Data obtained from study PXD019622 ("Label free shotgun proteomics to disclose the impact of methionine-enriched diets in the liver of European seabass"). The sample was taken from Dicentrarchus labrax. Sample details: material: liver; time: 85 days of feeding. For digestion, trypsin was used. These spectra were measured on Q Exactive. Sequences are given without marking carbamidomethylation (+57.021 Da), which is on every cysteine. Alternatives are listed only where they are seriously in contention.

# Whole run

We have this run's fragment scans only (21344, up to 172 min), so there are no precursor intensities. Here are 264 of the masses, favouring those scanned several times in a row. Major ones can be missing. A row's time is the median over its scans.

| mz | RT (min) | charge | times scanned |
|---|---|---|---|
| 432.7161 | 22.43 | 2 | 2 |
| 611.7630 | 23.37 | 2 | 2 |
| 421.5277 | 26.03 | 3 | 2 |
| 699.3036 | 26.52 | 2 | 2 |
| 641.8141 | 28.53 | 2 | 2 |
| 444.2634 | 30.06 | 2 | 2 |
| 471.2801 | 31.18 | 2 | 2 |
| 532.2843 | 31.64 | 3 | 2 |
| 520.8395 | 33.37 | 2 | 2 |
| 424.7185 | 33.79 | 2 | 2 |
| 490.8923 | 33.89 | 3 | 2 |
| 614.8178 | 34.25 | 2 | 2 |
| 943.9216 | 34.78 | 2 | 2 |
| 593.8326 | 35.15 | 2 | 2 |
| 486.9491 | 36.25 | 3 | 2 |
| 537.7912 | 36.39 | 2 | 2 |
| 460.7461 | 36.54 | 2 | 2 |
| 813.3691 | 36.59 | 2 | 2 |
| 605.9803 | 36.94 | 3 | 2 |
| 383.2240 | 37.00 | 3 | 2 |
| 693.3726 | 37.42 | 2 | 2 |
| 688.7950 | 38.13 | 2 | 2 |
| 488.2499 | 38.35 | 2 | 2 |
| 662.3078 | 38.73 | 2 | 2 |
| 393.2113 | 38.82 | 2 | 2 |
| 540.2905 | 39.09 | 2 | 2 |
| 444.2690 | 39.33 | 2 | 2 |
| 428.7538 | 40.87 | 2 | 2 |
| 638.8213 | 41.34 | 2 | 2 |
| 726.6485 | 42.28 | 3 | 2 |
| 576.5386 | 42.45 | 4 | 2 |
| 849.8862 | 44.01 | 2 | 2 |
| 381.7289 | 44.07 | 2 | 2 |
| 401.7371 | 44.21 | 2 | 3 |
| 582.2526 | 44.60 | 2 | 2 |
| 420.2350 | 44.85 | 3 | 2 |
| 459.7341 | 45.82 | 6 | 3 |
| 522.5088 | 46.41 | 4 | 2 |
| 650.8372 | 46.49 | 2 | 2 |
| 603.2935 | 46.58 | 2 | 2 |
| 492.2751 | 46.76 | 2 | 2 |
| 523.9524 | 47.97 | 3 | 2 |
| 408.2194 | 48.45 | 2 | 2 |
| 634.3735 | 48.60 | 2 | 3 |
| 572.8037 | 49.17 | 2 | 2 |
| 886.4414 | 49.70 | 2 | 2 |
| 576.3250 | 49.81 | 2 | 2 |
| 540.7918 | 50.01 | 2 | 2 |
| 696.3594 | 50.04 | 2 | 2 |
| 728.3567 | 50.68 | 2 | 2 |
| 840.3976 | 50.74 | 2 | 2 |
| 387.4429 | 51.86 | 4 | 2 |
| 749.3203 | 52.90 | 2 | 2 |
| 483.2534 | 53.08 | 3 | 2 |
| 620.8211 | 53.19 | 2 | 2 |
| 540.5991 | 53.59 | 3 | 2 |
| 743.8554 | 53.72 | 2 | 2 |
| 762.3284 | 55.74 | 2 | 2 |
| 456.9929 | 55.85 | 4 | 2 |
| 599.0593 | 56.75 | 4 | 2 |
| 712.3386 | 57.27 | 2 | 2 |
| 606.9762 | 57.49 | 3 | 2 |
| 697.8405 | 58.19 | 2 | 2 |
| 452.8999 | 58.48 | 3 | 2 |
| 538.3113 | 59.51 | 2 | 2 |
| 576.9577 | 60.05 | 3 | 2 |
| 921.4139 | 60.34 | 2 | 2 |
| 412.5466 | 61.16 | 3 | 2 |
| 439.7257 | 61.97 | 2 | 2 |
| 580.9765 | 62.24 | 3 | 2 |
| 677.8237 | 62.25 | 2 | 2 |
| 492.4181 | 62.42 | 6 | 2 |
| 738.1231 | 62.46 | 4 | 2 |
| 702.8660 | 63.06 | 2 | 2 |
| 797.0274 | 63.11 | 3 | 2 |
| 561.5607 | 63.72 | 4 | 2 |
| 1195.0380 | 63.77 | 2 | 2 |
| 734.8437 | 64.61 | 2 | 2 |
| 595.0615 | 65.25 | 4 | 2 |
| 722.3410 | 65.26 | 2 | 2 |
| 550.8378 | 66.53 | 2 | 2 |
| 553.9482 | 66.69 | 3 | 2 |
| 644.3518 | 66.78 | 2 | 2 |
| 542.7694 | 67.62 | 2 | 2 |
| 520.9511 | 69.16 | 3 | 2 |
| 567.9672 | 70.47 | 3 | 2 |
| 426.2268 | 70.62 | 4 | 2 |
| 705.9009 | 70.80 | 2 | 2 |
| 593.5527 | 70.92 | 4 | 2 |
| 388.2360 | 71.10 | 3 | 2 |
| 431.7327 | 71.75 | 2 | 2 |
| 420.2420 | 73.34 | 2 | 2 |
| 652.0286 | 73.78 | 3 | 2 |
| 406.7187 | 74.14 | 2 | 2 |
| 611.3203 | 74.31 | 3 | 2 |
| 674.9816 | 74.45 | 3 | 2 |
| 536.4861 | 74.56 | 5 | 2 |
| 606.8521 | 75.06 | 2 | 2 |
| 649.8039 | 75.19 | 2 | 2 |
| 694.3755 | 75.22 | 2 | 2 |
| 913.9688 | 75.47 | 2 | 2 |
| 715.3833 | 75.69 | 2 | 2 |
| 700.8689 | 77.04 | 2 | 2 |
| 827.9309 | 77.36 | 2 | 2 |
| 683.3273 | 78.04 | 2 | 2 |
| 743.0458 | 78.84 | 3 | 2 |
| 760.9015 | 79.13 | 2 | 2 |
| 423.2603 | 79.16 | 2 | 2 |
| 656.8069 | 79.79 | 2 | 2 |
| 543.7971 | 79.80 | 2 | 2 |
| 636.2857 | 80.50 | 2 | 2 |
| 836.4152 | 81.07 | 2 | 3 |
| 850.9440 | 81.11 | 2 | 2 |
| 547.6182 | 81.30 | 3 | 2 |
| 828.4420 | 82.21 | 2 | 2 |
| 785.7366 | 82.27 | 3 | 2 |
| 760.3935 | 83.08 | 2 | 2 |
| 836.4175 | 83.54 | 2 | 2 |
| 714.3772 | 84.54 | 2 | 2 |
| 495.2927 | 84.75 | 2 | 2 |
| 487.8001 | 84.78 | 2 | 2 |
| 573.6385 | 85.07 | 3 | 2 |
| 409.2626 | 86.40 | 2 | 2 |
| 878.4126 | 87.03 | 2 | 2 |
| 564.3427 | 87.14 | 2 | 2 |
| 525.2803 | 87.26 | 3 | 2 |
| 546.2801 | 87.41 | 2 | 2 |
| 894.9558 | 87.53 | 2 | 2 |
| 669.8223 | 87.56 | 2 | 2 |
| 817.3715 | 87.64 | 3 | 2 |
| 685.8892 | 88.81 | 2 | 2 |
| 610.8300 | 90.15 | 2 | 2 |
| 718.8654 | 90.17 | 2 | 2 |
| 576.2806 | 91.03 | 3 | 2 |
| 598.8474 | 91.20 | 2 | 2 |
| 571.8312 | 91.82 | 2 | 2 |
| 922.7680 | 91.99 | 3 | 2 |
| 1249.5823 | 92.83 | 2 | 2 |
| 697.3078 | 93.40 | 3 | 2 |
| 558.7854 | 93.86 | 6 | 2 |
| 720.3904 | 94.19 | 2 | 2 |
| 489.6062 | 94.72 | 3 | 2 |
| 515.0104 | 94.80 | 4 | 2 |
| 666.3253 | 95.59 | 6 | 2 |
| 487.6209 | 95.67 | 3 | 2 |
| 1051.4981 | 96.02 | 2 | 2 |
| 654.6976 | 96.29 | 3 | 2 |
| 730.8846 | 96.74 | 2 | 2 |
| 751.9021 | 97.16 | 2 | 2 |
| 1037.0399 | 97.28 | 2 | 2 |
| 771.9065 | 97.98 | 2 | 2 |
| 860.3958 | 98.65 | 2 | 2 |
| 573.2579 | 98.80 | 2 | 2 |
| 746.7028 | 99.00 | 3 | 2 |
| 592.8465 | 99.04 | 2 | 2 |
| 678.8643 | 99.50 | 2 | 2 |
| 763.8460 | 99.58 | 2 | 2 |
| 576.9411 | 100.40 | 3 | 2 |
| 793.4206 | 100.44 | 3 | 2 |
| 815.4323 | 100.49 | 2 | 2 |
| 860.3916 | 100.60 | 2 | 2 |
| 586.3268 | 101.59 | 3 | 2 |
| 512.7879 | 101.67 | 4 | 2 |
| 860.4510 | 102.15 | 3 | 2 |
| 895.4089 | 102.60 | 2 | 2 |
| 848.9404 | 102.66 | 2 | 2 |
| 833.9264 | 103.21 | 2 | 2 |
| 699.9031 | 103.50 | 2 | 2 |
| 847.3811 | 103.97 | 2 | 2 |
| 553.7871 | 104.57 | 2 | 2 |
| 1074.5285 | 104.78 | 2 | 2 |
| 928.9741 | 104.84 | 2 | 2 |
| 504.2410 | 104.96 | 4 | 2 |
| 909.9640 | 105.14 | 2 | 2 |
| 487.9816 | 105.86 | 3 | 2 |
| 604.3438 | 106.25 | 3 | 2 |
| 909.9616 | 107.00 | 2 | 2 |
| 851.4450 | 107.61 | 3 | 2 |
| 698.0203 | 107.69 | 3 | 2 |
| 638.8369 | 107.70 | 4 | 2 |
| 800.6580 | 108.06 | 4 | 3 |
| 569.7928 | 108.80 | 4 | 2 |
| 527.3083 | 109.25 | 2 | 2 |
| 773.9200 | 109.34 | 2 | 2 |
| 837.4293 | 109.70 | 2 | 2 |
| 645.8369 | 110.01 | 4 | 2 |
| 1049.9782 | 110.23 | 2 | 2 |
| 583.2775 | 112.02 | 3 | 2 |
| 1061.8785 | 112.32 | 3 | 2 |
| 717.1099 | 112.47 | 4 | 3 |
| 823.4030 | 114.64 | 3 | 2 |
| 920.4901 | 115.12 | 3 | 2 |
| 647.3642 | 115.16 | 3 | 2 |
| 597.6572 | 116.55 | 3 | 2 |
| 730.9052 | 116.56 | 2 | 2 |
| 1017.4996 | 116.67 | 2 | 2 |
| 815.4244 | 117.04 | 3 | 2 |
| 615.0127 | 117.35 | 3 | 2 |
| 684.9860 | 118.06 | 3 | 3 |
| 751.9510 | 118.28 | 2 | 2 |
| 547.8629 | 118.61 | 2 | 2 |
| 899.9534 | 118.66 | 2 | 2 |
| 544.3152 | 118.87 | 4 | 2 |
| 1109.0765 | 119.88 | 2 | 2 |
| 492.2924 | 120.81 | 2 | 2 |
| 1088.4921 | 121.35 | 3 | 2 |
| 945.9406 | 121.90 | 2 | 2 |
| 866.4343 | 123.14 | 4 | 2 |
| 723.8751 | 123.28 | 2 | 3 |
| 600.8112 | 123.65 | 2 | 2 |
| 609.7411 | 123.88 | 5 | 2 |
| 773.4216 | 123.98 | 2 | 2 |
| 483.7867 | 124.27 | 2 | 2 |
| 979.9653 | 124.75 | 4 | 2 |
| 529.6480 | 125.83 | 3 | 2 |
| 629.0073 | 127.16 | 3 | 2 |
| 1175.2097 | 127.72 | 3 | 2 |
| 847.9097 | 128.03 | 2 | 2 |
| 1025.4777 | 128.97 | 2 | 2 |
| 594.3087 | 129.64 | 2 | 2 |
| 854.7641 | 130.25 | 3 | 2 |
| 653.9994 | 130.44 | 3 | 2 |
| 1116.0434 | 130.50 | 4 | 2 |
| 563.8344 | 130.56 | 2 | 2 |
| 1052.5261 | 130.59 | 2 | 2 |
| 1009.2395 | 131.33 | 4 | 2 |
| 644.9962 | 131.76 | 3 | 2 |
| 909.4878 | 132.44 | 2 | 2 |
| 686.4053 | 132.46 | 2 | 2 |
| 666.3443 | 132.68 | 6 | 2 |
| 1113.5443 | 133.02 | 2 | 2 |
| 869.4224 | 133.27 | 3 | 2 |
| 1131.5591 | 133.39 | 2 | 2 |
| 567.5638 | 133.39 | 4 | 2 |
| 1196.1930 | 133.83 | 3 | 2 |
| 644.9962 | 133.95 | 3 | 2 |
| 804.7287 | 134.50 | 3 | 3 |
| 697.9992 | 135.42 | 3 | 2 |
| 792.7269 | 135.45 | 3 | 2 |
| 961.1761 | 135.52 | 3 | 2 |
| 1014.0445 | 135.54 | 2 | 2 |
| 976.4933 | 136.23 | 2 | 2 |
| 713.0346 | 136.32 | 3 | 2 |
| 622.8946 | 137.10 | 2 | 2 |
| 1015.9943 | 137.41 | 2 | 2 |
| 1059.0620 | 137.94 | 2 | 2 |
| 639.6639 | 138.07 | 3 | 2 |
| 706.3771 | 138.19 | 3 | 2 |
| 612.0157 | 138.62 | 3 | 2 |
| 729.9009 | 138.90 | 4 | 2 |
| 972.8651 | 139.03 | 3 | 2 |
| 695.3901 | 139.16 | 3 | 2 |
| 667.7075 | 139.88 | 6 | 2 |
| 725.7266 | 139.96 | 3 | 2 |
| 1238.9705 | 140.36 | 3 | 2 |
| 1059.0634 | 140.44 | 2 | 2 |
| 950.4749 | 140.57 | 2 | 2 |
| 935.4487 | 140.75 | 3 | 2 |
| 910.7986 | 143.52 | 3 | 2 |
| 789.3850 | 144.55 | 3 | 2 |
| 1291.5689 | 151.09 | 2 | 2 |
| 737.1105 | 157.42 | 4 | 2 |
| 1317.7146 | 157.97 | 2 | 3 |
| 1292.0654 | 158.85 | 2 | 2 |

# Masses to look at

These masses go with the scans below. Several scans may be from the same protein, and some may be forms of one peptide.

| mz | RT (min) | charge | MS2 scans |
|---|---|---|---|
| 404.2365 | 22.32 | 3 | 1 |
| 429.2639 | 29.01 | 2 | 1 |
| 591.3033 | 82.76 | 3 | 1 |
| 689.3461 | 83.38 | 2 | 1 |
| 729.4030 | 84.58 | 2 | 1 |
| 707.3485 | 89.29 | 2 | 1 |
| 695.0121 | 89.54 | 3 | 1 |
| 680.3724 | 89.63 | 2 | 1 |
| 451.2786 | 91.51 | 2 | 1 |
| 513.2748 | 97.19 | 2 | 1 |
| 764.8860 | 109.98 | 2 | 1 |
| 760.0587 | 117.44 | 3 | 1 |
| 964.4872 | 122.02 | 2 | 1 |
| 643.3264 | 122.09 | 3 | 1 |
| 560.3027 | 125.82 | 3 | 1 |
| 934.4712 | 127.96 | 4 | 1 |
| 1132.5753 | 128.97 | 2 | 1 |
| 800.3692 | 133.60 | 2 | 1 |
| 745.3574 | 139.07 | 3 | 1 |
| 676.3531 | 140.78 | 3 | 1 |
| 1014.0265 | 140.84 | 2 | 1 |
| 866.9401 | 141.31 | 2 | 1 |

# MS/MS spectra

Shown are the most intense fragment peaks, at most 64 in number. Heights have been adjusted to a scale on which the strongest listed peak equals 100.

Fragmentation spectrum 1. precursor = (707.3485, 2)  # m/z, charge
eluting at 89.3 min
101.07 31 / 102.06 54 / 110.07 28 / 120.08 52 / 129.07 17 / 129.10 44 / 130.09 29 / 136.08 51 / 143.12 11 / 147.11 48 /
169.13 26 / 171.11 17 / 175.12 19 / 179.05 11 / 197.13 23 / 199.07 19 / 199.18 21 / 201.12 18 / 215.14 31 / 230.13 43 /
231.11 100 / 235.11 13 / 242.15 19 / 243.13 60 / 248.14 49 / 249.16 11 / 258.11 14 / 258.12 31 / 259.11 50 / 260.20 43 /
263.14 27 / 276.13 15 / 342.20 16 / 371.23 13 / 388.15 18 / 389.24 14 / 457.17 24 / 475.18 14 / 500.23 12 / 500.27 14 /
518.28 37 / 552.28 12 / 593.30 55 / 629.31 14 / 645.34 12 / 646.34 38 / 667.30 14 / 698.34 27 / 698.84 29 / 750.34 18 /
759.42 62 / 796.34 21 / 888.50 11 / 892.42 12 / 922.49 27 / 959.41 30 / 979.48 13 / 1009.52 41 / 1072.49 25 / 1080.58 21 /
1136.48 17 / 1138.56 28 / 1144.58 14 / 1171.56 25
Identified fragments: y1 147.11, y2 260.20, y3 389.24, y4 518.28, y5 646.34, y6 759.42, y7 922.49, y8 1009.52, y9 1138.56, b2 276.13, y1-H2O 129.10, y1-NH3 130.09, y3-H2O 371.23, y4-H2O 500.27, y5-NH3 629.31, b2-H2O 258.12, b2-NH3 259.11, b3-NH3 388.15, b4-NH3 475.18, b6-H2O 750.34, b9-H2O 1136.48, a1 101.07, a2 248.14, precursor-H2O++ 698.34, int(EL-CO) 215.14, int(LQ) 242.15, int(EL) 243.13, int(QE) 258.11, int(LQEE) 500.23, E immonium 102.06, F immonium 120.08, Y immonium 136.08, precursor-H2O++ iso1 698.84
Candidates:
1. QFESYLQEELK, probability 0.99
From: Septin (septin10, A0A8C4GG30)

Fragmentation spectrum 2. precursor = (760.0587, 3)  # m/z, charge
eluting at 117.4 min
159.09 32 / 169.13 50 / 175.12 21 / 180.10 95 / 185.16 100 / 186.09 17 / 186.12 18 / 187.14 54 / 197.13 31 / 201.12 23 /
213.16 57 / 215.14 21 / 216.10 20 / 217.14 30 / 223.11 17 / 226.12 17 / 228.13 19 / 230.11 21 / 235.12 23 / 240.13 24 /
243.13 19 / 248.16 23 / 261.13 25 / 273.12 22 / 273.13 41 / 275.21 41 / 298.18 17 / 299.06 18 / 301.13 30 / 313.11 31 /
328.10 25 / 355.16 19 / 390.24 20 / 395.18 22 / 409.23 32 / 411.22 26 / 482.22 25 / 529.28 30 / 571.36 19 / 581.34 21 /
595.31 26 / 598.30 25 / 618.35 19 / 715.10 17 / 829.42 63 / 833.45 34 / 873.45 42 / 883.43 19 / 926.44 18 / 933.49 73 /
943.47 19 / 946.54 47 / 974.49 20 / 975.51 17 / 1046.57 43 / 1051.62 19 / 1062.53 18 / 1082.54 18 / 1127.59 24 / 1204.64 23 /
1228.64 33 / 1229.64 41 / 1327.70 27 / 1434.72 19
Identified fragments: no ion series assigned
Candidates: not identified

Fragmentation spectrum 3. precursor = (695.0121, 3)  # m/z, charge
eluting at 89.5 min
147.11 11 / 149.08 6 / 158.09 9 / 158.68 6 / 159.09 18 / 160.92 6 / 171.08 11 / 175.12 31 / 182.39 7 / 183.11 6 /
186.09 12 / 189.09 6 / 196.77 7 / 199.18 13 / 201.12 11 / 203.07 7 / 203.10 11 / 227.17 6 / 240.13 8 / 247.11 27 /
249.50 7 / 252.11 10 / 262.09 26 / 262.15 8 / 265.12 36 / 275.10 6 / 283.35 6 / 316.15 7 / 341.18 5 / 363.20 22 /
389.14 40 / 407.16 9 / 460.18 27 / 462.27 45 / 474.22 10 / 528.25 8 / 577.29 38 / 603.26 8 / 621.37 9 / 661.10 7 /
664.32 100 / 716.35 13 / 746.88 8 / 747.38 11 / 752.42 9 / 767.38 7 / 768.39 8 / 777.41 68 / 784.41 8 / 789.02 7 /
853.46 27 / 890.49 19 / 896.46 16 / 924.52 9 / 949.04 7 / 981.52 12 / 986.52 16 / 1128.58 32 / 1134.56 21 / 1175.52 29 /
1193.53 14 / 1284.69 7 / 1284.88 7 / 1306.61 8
Identified fragments: y1 175.12, y2 262.15, y3 363.20, y4 462.27, y5 577.29, y6 664.32, y7 777.41, y8 890.49, y10 1134.56, y13++ 746.88, b3 407.16, b10 1193.53, b11 1306.61, y1-NH3 158.09, b2-H2O 275.10, b3-H2O 389.14, b4-H2O 460.18, b10-H2O 1175.52, a2 265.12, int(TS-H2O) 171.08, int(LS-H2O) 183.11, int(NA) 186.09, int(TS) 189.09, int(IL-CO) 199.18, int(LS) 201.12, int(SD) 203.07, int(IL) 227.17, int(LSD) 316.15, int(TEKD) 474.22, y13++ iso1 747.38
Candidates:
1. EYNALTEKDEILSDVTSR, probability 0.99
From: Cysteine protease (A0A8P4KLA3)

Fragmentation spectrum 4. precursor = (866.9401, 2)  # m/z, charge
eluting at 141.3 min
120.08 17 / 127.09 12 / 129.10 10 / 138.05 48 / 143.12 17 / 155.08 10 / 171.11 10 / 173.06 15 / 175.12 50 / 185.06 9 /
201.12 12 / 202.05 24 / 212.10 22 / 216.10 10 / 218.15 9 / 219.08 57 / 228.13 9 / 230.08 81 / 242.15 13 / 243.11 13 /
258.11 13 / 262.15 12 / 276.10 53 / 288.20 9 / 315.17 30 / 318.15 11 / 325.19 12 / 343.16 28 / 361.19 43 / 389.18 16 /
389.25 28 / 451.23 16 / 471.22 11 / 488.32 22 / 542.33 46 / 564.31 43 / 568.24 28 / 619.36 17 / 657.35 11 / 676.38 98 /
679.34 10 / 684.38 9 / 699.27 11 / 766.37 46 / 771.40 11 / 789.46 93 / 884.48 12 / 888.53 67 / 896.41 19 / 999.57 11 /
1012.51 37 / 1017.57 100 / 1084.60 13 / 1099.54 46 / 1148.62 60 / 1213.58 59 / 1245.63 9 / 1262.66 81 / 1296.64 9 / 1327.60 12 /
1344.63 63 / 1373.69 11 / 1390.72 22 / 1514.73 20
Identified fragments: y1 175.12, y2 288.20, y3 389.25, y4 488.32, y5 619.36, y6 676.38, y7 789.46, y8 888.53, y9 1017.57, y10 1148.62, y11 1262.66, y12 1390.72, b2 173.06, b3 230.08, b4 343.16, b5 471.22, b13 1344.63, y9-H2O 999.57, y11-NH3 1245.63, y12-NH3 1373.69, b6-NH3 568.24, b7-NH3 699.27, b13-NH3 1327.60, a4 315.17, int(GL-CO) 143.12, int(GL) 171.11, int(VT) 201.12, int(GGL) 228.13, int(LQ) 242.15, int(QN) 243.11
Candidates:
1. DGGLQNMEVLGMVTLR, probability 0.99
From: Coatomer subunit delta (arcn1b, A0A8C4DWD4)
Probable co-eluting peptide: AM(+15.99)GIMNSFVSDIFER (2+, m/z 866.91): b2 219.08, b3 276.10, b4 389.18, y3 451.23, y4 564.31, y5 679.34, y6 766.37, y8 1012.51, y9 1099.54, y10 1213.58, y13 1514.73

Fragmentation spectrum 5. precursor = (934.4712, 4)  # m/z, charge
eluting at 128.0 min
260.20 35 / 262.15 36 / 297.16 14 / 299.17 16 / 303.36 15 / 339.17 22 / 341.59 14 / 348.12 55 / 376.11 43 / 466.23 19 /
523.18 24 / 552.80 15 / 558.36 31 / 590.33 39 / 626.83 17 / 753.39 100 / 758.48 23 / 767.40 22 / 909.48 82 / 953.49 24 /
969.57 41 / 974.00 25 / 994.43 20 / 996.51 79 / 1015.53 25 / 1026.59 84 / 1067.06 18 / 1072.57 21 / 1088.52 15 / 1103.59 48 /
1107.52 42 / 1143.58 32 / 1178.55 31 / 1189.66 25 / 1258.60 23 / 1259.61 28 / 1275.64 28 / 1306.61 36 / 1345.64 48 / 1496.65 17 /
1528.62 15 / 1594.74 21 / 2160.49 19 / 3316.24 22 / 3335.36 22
Identified fragments: y2 260.20, y5 558.36, y7 758.48, y9 969.57, y10 1026.59, y11 1189.66, b8 994.43, b9 1107.52, b10 1178.55, b11 1306.61, b3-H2O 348.12, int(IGQ) 299.17
Candidates:
1. DSYYSIHQIAQMGVGEGKPIGQWYGPNTVAQVLK, probability 0.90
From: Cysteine protease (A0A8P4KLA3)

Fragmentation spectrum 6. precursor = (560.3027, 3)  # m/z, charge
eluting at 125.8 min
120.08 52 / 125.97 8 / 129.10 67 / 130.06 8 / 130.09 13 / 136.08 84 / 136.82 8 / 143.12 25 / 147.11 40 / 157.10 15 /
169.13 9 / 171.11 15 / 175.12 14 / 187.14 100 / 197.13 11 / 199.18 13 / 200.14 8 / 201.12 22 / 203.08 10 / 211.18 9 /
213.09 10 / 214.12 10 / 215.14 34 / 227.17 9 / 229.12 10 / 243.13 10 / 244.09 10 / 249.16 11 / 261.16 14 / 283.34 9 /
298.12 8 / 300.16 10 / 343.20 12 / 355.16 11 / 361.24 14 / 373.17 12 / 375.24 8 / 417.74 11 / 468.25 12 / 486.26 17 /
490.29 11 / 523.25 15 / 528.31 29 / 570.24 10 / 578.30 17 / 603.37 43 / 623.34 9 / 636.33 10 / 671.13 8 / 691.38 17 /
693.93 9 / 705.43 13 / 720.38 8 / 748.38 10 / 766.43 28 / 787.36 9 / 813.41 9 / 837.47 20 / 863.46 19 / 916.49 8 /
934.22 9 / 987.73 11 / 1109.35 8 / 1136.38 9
Identified fragments: y1 147.11, y3 361.24, y4 490.29, y5 603.37, y6 766.43, y7 837.47, b2 171.11, b5 486.26, y1-H2O 129.10, y1-NH3 130.09, b5-H2O 468.25, a2 143.12, int(GLSD) 373.17, Y immonium 136.08
Candidates:
1. LGLSDINEAYIETLK, probability 0.99
From: Cysteine protease (A0A8P4KLA3)

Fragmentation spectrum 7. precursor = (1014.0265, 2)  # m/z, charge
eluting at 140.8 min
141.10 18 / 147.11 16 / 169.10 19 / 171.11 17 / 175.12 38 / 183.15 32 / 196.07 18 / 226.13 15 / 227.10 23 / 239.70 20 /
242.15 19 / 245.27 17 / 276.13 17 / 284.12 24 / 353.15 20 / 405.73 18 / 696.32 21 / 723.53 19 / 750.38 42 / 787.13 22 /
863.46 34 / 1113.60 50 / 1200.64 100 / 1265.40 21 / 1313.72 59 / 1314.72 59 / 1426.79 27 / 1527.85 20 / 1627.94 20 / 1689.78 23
Identified fragments: y1 175.12, y6 750.38, y7 863.46, y9 1113.60, y10 1200.64, y11 1313.72, y12 1426.79, y13 1527.85, b4-H2O 353.15, b7-H2O 696.32, int(PE) 227.10, int(GPE) 284.12, y11 iso1 1314.72
Candidates:
1. SGPEETLLSHLLVFEAER, probability 0.90
From: Uncharacterized protein (zgc:154075, A0A8P4G6Q0)

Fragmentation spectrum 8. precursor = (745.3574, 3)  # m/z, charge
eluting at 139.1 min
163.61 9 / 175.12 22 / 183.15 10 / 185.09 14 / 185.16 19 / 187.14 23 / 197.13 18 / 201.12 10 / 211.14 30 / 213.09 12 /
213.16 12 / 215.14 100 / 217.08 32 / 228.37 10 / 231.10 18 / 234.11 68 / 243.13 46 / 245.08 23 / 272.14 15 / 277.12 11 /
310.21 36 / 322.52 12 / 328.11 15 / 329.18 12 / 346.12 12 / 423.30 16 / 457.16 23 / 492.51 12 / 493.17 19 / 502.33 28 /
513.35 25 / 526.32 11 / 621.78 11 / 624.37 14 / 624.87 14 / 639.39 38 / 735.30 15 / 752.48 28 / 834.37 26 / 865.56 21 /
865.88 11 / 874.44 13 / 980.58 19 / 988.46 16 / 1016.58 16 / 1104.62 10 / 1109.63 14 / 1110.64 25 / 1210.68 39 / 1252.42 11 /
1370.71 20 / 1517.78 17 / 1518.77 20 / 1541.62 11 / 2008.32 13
Identified fragments: y1 175.12, y4 502.33, y5 639.39, y6 752.48, y7 865.56, y8 980.58, y9 1109.63, y10 1210.68, y11 1370.71, y12 1517.78, y14++ 874.44, b2 243.13, a2 215.14, int(DET-H2O) 328.11, int(DET) 346.12, y12 iso1 1518.77
Candidates:
1. IEDETEFCTEDLLHTLLR, probability 0.99
From: Cap-specific mRNA (nucleoside-2'-O-)-methyltransferase 1 (cmtr1, A0A8C4HM80)

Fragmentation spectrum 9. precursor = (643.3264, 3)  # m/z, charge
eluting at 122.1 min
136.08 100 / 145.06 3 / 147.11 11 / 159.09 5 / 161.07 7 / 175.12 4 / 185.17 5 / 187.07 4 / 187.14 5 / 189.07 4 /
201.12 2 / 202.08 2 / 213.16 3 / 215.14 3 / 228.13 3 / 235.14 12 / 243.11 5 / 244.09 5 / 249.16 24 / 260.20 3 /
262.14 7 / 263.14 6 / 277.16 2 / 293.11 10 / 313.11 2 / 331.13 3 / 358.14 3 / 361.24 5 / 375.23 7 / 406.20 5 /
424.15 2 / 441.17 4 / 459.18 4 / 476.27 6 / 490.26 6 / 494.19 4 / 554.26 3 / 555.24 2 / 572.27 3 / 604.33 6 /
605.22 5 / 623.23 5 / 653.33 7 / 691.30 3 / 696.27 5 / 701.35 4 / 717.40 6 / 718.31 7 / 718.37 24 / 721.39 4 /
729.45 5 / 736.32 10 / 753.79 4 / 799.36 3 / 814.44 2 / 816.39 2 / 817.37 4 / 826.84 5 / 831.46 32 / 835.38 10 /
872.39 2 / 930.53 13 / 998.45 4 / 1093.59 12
Identified fragments: y1 147.11, y2 260.20, y3 361.24, y4 476.27, y5 604.33, y6 718.37, y7 831.46, y8 930.53, y9 1093.59, b2 145.06, b3 202.08, b4 331.13, b5 494.19, b6 623.23, b7 736.32, b8 835.38, b9 998.45, y6-NH3 701.35, y7-NH3 814.44, b4-H2O 313.11, b6-H2O 605.22, b7-H2O 718.31, b8-H2O 817.37, int(LV-CO) 185.17, int(GE) 187.07, int(TI-CO) 187.14, int(LV) 213.16, int(TI) 215.14, int(LN) 228.13, int(VY-CO) 235.14, int(NQ) 243.11, int(QD) 244.09, int(VY) 263.14, int(EY) 293.11, int(NQD) 358.14, int(YEL) 406.20, int(NQDT) 459.18, int(YVLN) 490.26, Y immonium 136.08
Candidates:
1. SGGEYELVYVLNQDTIK, probability 0.99
From: Complement component C9 (A0A8C4F532)

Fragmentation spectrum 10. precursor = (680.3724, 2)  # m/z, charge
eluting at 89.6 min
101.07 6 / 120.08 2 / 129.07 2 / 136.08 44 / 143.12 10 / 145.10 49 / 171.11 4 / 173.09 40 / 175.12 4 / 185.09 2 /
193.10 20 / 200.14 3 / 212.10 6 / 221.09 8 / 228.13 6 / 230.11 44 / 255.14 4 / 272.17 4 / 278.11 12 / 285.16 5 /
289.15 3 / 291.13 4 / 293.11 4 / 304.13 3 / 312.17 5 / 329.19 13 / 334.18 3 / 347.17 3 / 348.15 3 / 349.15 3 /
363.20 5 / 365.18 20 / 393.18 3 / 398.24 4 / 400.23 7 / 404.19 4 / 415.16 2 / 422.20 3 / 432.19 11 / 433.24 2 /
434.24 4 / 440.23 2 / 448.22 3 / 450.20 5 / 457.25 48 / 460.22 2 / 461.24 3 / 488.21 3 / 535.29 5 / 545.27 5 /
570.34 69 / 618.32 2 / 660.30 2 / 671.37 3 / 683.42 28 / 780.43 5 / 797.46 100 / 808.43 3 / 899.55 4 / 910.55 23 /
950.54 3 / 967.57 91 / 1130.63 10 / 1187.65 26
Identified fragments: y1 175.12, y2 272.17, y3 329.19, y4 400.23, y5 457.25, y6 570.34, y7 683.42, y8 797.46, y9 910.55, y10 967.57, y11 1130.63, y12 1187.65, b2 173.09, b3 230.11, b4 393.18, b5 450.20, y2-NH3 255.14, y3-NH3 312.17, y5-NH3 440.23, y8-NH3 780.43, y10-NH3 950.54, b3-H2O 212.10, b5-H2O 432.19, b6-H2O 545.27, b7-NH3 660.30, a2 145.10, a4 365.18, a5 422.20, precursor-H2O++ 671.37, int(AG-CO) 101.07, int(AG) 129.07, int(GI-CO) 143.12, int(GI) 171.11, int(GY-CO) 193.10, int(IN-CO) 200.14, int(GY) 221.09, int(IN) 228.13, int(GYG) 278.11, int(GIN) 285.16, int(YGI) 334.18, int(AGYG) 349.15, int(GINI) 398.24, int(YGIN) 448.22, Y immonium 136.08
Candidates:
1. TAGYGINILGAGPR, probability 0.99
From: Complement component C9 (A0A8C4F532)

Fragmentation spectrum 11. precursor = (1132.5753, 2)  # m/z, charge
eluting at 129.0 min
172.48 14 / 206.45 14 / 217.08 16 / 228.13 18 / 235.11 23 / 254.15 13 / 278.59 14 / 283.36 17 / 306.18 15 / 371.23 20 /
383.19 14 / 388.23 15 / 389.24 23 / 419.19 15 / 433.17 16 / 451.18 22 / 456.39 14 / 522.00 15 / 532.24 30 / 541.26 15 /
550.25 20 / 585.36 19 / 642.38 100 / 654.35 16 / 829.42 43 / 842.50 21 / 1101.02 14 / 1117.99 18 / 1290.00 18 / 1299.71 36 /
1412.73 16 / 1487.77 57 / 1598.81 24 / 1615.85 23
Identified fragments: y3 389.24, y5 585.36, y6 642.38, y8 842.50, y12 1299.71, y14 1487.77, b5 550.25, y3-H2O 371.23, y15-NH3 1598.81, b5-H2O 532.24, a3 306.18, int(SE) 217.08, int(VQ) 228.13, int(SF) 235.11, int(GPV) 254.15, int(GPVE) 383.19, int(SFSE) 451.18
Candidates:
1. VSFSEVQGMTELNSIGPVEIK, probability 0.90
From: E1 ubiquitin-activating enzyme (uba7, A0A8C4IJF9)

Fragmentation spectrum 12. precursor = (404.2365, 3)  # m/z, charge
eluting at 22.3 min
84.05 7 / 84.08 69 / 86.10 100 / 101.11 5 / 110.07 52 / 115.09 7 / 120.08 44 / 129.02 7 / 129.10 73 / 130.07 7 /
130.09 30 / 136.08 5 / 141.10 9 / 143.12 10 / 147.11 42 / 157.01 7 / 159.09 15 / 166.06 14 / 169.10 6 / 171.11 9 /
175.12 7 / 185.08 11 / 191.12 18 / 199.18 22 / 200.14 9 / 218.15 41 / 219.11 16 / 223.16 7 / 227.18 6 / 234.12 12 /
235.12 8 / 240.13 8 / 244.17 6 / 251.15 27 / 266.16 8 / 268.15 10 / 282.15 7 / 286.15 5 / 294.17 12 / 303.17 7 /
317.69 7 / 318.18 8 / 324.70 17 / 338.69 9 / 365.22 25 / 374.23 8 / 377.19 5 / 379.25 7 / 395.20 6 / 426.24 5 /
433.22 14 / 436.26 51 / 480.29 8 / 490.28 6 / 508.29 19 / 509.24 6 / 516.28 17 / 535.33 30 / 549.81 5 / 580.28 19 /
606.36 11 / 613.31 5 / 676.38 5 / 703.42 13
Identified fragments: y1 147.11, y2 218.15, y3 365.22, y4 436.26, y5 535.33, y6 606.36, y7 703.42, b2 251.15, b3 379.25, b4 508.29, b5++ 303.17, b6 676.38, b6++ 338.69, y1-H2O 129.10, y1-NH3 130.09, y2-H2O 200.14, b4-H2O 490.28, b5-H2O++ 294.17, a2 223.16, a4 480.29, int(PA-CO) 141.10, int(AV-CO) 143.12, int(PA) 169.10, int(AV) 171.11, int(AF-CO) 191.12, int(AF) 219.11, int(HK) 266.16, int(VAF) 318.18, int(HKE-H2O) 377.19, int(HKE) 395.20, int(KEPA) 426.24, E-H2O immonium 84.05, K-NH3 immonium 84.08, L/I immonium 86.10, K immonium 101.11, H immonium 110.07, F immonium 120.08
Candidates:
1. LHKEPAVAFAK, probability 0.99
From: Uncharacterized protein (zgc:154075, A0A8P4G6Q0)

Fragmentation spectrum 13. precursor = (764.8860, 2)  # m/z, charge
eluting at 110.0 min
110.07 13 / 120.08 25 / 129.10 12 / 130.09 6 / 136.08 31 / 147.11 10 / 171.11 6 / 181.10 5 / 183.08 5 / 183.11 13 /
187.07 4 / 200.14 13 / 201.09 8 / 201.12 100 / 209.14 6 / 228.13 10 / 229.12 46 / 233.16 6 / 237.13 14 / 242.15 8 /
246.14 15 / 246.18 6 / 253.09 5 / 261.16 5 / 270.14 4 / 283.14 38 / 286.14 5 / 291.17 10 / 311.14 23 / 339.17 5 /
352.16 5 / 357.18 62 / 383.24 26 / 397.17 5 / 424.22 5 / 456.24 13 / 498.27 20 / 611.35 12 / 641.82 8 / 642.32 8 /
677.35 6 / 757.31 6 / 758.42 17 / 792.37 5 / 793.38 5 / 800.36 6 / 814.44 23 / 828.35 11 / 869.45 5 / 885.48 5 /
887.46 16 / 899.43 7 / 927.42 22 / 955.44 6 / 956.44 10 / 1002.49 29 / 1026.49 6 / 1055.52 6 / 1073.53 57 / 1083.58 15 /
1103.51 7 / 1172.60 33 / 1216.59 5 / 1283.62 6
Identified fragments: y1 147.11, y2 246.18, y3 383.24, y4 498.27, y5 611.35, y6 758.42, y7 887.46, y8 1002.49, y9 1073.53, y10 1172.60, b2 229.12, b3 357.18, b4 456.24, y1-H2O 129.10, y1-NH3 130.09, y7-H2O 869.45, y9-H2O 1055.52, y11-NH3 1283.62, y11-H2O++ 641.82, b3-H2O 339.17, a2 201.12, int(VA) 171.11, int(AD) 187.07, int(QV-CO) 200.14, int(HV-CO) 209.14, int(QV) 228.13, int(FL-CO) 233.16, int(HV) 237.13, int(LQ) 242.15, int(DH) 253.09, int(FL) 261.16, int(VAD) 286.14, int(DHV) 352.16, H immonium 110.07, F immonium 120.08, y11-H2O++ iso1 642.32
Candidates:
1. DLQVADEFLDHVK, probability 0.99
From: Complement component C9 (A0A8C4F532)

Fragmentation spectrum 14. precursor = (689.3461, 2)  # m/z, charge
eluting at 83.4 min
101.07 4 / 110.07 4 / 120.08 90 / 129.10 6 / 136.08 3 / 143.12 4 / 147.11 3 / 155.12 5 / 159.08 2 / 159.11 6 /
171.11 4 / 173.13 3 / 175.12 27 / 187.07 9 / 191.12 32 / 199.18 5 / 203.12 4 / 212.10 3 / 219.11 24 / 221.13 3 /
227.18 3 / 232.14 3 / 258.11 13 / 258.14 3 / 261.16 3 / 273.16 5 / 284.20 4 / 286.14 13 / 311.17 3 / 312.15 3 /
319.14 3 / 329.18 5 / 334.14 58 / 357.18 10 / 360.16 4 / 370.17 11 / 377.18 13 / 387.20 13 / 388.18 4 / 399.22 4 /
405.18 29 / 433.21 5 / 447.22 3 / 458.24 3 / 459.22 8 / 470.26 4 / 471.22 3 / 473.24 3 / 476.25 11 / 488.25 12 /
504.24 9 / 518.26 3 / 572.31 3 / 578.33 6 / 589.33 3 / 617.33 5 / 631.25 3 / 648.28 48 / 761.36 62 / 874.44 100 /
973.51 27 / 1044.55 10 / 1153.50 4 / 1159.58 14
Identified fragments: y1 175.12, y3 387.20, y4 488.25, y5 648.28, y6 761.36, y7 874.44, y8 973.51, y9 1044.55, y10 1159.58, b2 219.11, b3 334.14, b4 405.18, b5 504.24, b6 617.33, y3-NH3 370.17, y4-NH3 471.22, y5-NH3 631.25, a2 191.12, a4 377.18, a5 476.25, a6 589.33, int(AV-CO) 143.12, int(AD-CO) 159.08, int(AV) 171.11, int(AD) 187.07, int(LI-CO) 199.18, int(LI) 227.18, int(ADA) 258.11, int(AVL) 284.20, int(DAV) 286.14, int(ADAV) 357.18, int(DAVL) 399.22, F immonium 120.08
Candidates:
1. FADAVLICTPDR, probability 0.99
From: Uncharacterized protein (zgc:154075, A0A8P4G6Q0)

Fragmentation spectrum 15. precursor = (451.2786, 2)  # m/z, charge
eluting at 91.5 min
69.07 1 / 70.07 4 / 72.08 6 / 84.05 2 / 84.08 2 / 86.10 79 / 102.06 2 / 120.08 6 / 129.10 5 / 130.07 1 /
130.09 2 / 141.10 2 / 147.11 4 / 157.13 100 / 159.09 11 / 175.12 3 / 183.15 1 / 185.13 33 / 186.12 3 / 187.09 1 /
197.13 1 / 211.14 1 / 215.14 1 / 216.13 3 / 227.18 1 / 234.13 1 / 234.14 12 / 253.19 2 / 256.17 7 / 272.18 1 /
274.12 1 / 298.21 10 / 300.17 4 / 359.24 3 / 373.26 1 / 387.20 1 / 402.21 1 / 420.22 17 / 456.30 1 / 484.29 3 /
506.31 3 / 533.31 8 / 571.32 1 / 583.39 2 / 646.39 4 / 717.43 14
Identified fragments: y1 147.11, y2 234.14, y3 420.22, y4 533.31, y5 646.39, y6 717.43, b2 185.13, b3 256.17, y1-H2O 129.10, y1-NH3 130.09, y2-H2O 216.13, y3-H2O 402.21, a2 157.13, int(LL) 227.18, int(LW-CO) 272.18, int(WS) 274.12, int(IAL) 298.21, int(LW) 300.17, int(LWS) 387.20, int(ALLW) 484.29, K-NH3 immonium 84.08, L/I immonium 86.10, W immonium 159.09
Candidates:
1. AIALLWSK, probability 0.99
From: Succinate dehydrogenase [ubiquinone] cytochrome b small subunit (A0A8P4G083)

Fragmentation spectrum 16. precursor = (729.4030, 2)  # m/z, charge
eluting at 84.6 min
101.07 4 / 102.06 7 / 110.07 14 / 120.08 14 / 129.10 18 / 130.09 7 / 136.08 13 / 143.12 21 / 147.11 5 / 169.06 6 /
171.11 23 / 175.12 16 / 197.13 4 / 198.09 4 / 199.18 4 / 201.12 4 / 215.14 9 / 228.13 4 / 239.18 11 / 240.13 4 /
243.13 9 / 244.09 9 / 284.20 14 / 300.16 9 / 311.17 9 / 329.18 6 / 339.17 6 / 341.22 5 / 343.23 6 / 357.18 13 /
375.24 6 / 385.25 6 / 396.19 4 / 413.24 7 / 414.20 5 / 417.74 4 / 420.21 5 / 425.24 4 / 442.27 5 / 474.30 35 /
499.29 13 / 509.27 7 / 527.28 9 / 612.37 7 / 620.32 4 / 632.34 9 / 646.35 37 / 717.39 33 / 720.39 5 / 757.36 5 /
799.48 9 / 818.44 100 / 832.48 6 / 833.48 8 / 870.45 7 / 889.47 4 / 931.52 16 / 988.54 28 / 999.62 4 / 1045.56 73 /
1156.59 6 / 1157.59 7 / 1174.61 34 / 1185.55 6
Identified fragments: y1 175.12, y3 375.24, y4 474.30, y6 646.35, y7 717.39, y8 818.44, y9 931.52, y10 988.54, y11 1045.56, y12 1174.61, b2 171.11, b3 284.20, b4 413.24, b6 527.28, y12-H2O 1156.59, b6-H2O 509.27, a2 143.12, a4 385.25, a6 499.29, precursor-H2O++ 720.39, int(IT-H2O) 197.13, int(VT) 201.12, int(IT) 215.14, int(GGI) 228.13, int(IE) 243.13, int(EGG) 244.09, int(GIE) 300.16, int(GGIT) 329.18, int(GIEG) 357.18, E immonium 102.06, y12-H2O iso1 1157.59
Candidates:
1. LGIEGGITAGDVTVR, probability 0.99
From: Complement component C9 (A0A8C4F532)

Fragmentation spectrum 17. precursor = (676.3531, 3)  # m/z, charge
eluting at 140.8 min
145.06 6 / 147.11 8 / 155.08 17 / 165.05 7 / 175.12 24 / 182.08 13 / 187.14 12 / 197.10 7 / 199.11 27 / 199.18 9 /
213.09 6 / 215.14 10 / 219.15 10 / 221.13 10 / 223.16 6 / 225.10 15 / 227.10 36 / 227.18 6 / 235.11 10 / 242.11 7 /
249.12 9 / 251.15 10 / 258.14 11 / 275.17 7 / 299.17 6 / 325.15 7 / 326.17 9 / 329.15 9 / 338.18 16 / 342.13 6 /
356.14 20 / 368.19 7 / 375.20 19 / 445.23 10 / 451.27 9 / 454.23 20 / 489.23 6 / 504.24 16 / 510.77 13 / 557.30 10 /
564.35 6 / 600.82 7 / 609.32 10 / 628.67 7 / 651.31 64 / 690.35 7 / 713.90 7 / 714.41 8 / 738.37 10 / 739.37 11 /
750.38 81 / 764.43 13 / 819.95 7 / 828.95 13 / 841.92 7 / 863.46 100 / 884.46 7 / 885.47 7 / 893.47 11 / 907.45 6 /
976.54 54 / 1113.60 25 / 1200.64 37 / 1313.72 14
The same neutral mass as scan 7, in a different charge state and at about the same time. The peaks in common include that scan's y1, y6, y7, y9, y10 and y11.
Identified fragments: y1 175.12, y3 375.20, y4 504.24, y5 651.31, y6 750.38, y7 863.46, y8 976.54, y9 1113.60, y9++ 557.30, y10 1200.64, y10++ 600.82, y11 1313.72, y12++ 713.90, y13++ 764.43, y14++ 828.95, y15++ 893.47, b2 145.06, b3 242.11, y14-H2O++ 819.95, y15-H2O++ 884.46, int(GP) 155.08, int(TL-CO) 187.14, int(SH-CO) 197.10, int(PE-CO) 199.11, int(LL-CO) 199.18, int(TL) 215.14, int(HL-CO) 223.16, int(SH) 225.10, int(PE) 227.10, int(LL) 227.18, int(HL) 251.15, int(LSH) 338.18, int(PEE) 356.14, int(LLSH) 451.27, y12++ iso1 714.41
Candidates:
1. SGPEETLLSHLLVFEAER, probability 0.99
From: Uncharacterized protein (zgc:154075, A0A8P4G6Q0)

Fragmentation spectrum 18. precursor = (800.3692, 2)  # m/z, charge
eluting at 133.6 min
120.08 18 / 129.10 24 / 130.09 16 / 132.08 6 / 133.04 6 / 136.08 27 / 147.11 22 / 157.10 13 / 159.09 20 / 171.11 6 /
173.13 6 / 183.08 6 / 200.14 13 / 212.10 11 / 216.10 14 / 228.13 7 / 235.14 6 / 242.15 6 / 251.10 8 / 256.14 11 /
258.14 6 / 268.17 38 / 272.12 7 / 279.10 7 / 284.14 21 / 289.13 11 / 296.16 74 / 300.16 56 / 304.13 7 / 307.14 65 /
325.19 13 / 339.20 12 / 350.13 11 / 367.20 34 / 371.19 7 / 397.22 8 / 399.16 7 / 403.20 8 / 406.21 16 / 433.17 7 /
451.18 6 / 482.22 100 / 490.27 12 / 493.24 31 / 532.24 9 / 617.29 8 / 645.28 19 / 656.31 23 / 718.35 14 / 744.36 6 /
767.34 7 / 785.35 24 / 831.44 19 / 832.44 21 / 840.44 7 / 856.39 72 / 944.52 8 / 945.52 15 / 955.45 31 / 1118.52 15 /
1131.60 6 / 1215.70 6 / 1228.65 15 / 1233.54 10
Identified fragments: y1 147.11, y2 307.14, y3 406.21, y4 493.24, y5 656.31, y6 785.35, y7 856.39, y8 955.45, y9 1118.52, y10 1233.54, b2 183.08, b3 296.16, b4 367.20, b5 482.22, b6 645.28, b7 744.36, y1-H2O 129.10, y1-NH3 130.09, y2-H2O 289.13, y6-H2O 767.34, a3 268.17, a4 339.20, a6 617.29, int(VA) 171.11, int(YS) 251.10, int(DY) 279.10, int(IAD) 300.16, int(ADY) 350.13, int(AEYS) 451.18, C(cam) immonium 133.04, Y immonium 136.08
Candidates:
1. (-17.03)-QAIADYVAEYSVCK, probability 0.99
From: Complement component C9 (A0A8C4F532)
Probable co-eluting peptide: VGVDPWIIAADQWK (2+, m/z 799.42): b2 157.10, b4 371.19, y6 718.35, y7 831.44, y8 944.52

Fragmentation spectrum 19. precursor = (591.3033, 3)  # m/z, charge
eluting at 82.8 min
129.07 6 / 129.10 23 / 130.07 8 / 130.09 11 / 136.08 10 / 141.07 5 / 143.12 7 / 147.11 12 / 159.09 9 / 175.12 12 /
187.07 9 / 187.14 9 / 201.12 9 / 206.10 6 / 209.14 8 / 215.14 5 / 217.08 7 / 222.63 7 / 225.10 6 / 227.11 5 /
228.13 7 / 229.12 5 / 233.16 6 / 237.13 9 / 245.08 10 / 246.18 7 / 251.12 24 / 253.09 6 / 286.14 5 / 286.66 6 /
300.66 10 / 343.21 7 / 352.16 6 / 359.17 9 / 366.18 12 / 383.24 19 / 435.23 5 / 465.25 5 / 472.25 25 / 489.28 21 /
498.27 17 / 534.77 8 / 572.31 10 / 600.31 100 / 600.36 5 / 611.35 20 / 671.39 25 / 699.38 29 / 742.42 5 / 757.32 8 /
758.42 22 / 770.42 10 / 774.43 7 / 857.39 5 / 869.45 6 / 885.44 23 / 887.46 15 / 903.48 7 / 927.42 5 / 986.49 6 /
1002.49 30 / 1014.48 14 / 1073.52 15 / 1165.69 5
Against scan 13, the neutral mass is about 243.13 Da heavier. The peaks in common include that scan's y2, y3, y4, y5, y6, y7, y8 and y9. Shifted by that mass: scan 13's b2 to 472.25 (b4 here), b3 to 600.31 (b5 here), b4 to 699.38 (b6 here).
Identified fragments: y1 147.11, y2 246.18, y3 383.24, y4 498.27, y5 611.35, y6 758.42, y7 887.46, y8 1002.49, y9 1073.52, b3 359.17, b4 472.25, b5 600.31, b5++ 300.66, b6 699.38, b7 770.42, b8 885.44, b9 1014.48, y1-H2O 129.10, y1-NH3 130.09, y7-H2O 869.45, y7-H2O++ 435.23, b2-NH3 227.11, a5 572.31, a6 671.39, a7 742.42, a9 986.49, int(AD) 187.07, int(DL-CO) 201.12, int(HV-CO) 209.14, int(DE-CO) 217.08, int(DH-CO) 225.10, int(QV) 228.13, int(DL) 229.12, int(HV) 237.13, int(DE) 245.08, int(DH) 253.09, int(VAD) 286.14, int(DHV) 352.16, int(LDH) 366.18, int(LDHV) 465.25
Candidates:
1. SRDLQVADEFLDHVK, probability 0.99
From: Complement component C9 (A0A8C4F532)

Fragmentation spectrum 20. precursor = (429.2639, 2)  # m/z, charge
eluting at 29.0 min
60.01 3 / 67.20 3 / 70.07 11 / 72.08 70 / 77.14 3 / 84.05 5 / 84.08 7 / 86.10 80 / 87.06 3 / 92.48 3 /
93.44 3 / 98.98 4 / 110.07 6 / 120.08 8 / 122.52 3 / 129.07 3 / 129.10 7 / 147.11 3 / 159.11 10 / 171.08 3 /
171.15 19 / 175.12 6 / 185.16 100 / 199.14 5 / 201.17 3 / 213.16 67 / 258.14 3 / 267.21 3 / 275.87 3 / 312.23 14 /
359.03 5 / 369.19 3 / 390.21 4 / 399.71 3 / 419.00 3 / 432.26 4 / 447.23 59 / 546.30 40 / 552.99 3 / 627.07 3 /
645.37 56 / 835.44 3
Identified fragments: y1 175.12, y4 390.21, y5 447.23, y6 546.30, y7 645.37, b2 213.16, b3 312.23, a2 185.16, int(GA) 129.07, int(VV-CO) 171.15, int(VV) 199.14, V immonium 72.08, L/I immonium 86.10
Candidates:
1. VIVVGAGSR, probability 0.99
From: Uncharacterized protein (zgc:154075, A0A8P4G6Q0)

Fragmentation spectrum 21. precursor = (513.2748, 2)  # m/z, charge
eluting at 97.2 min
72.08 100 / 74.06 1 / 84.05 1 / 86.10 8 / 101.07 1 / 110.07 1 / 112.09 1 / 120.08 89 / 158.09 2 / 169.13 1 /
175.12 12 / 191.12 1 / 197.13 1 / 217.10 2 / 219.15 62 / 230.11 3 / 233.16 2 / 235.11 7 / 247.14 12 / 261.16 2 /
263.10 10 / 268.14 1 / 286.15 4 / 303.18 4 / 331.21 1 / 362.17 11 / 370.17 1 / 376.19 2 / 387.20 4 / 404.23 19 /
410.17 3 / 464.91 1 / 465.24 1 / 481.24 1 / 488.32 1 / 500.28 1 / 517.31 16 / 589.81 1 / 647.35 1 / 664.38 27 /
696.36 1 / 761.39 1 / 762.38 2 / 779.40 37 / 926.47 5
Identified fragments: y1 175.12, y2 303.18, y3 404.23, y4 517.31, y5 664.38, y6 779.40, y7 926.47, b2 247.14, b3 362.17, y1-NH3 158.09, y2-NH3 286.15, y3-NH3 387.20, y4-NH3 500.28, y5-NH3 647.35, y6-H2O 761.39, y6-NH3 762.38, a2 219.15, int(TQ) 230.11, int(FL-CO) 233.16, int(FD-CO) 235.11, int(FL) 261.16, int(FD) 263.10, int(DFL) 376.19, int(FDF) 410.17, V immonium 72.08, T immonium 74.06, Q-NH3 immonium 84.05, L/I immonium 86.10, Q immonium 101.07, R-NH3 immonium 112.09, F immonium 120.08
Candidates:
1. VFDFLTQR, probability 0.99
From: Uncharacterized protein (zgc:154075, A0A8P4G6Q0)

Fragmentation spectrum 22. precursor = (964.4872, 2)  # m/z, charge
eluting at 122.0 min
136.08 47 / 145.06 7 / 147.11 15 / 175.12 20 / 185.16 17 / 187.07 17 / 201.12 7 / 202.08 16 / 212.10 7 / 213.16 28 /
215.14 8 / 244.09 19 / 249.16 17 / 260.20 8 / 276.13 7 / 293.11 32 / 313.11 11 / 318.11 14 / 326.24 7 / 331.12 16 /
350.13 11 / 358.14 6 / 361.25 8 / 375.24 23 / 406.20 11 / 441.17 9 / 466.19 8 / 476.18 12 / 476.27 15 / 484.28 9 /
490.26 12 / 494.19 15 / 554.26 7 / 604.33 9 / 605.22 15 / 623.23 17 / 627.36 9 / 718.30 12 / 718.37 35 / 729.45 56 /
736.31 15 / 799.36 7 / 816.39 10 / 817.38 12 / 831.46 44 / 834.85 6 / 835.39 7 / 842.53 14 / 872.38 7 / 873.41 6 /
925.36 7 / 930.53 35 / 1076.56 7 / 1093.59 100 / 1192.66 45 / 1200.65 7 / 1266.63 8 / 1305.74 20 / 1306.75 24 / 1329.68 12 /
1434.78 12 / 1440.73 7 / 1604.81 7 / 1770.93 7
Same neutral mass as scan 9, at another charge and at about the same time. The peaks in common include scan 9's y2, y3, y4, y5, y6, y7, y8 and y9.
Identified fragments: y1 147.11, y2 260.20, y3 361.25, y4 476.27, y5 604.33, y6 718.37, y7 831.46, y8 930.53, y9 1093.59, y10 1192.66, y11 1305.74, y12 1434.78, b2 145.06, b3 202.08, b4 331.12, b5 494.19, b6 623.23, b7 736.31, b8 835.39, y9-NH3 1076.56, b4-H2O 313.11, b5-H2O 476.18, b6-H2O 605.22, b7-H2O 718.30, b8-H2O 817.38, a5 466.19, int(LV-CO) 185.16, int(GE) 187.07, int(LV) 213.16, int(TI) 215.14, int(QD) 244.09, int(EY) 293.11, int(GEY) 350.13, int(NQD) 358.14, int(YEL) 406.20, int(YVLN) 490.26, Y immonium 136.08, y11 iso1 1306.75
Candidates:
1. SGGEYELVYVLNQDTIK, probability 0.99
From: Complement component C9 (A0A8C4F532)

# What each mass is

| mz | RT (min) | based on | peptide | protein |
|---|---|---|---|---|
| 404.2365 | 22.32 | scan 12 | LHKEPAVAFAK | Uncharacterized protein (A0A8P4G6Q0) |
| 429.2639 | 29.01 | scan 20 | VIVVGAGSR | Uncharacterized protein (A0A8P4G6Q0) |
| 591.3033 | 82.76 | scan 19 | SRDLQVADEFLDHVK | Complement component C9 (A0A8C4F532) |
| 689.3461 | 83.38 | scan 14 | FADAVLICTPDR | Uncharacterized protein (A0A8P4G6Q0) |
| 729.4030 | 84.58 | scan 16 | LGIEGGITAGDVTVR | Complement component C9 (A0A8C4F532) |
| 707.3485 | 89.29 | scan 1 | QFESYLQEELK | septin10 |
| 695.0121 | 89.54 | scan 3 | EYNALTEKDEILSDVTSR | Cysteine protease (A0A8P4KLA3) |
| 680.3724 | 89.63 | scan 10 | TAGYGINILGAGPR | Complement component C9 (A0A8C4F532) |
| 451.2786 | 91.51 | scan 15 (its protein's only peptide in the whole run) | AIALLWSK | Succinate dehydrogenase [ubiquinone] cytochrome b small subunit (A0A8P4G083) (rests on one peptide) |
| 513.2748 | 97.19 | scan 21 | VFDFLTQR | Uncharacterized protein (A0A8P4G6Q0) |
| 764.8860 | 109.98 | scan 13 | DLQVADEFLDHVK | Complement component C9 (A0A8C4F532) |
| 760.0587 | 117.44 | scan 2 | unknown | - |
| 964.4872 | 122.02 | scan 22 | SGGEYELVYVLNQDTIK | Complement component C9 (A0A8C4F532) |
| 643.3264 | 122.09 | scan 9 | SGGEYELVYVLNQDTIK | Complement component C9 (A0A8C4F532) |
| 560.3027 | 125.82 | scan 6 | LGLSDINEAYIETLK | Cysteine protease (A0A8P4KLA3) |
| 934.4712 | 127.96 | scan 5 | DSYYSIHQIAQMGVGEGKPIGQWYGPNTVAQVLK | Cysteine protease (A0A8P4KLA3) |
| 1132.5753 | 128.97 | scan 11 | VSFSEVQGMTELNSIGPVEIK | uba7 |
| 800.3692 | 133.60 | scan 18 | (-17.03)-QAIADYVAEYSVCK | Complement component C9 (A0A8C4F532) |
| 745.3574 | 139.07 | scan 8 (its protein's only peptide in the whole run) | IEDETEFCTEDLLHTLLR | cmtr1 (rests on one peptide) |
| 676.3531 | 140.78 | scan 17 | SGPEETLLSHLLVFEAER | Uncharacterized protein (A0A8P4G6Q0) |
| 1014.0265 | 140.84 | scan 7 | SGPEETLLSHLLVFEAER | Uncharacterized protein (A0A8P4G6Q0) |
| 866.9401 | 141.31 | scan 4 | DGGLQNMEVLGMVTLR | arcn1b |

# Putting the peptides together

- Scans 3, 5 and 6: 3 peptides of Cysteine protease (A0A8P4KLA3). These scans cover residues 69-86, 157-190 and 248-262 of its 411 residues.
- Scans 7, 12, 14, 17, 20 and 21: 5 peptides of Uncharacterized protein (zgc:154075, A0A8P4G6Q0). These scans cover residues 17-25, 80-102, 353-360 and 404-421 of its 437 residues.
- Scans 9, 10, 13, 16, 18, 19 and 22: 6 peptides of Complement component C9 (A0A8C4F532). These scans cover residues 212-225, 362-376, 404-420, 435-449 and 548-561 of its 654 residues.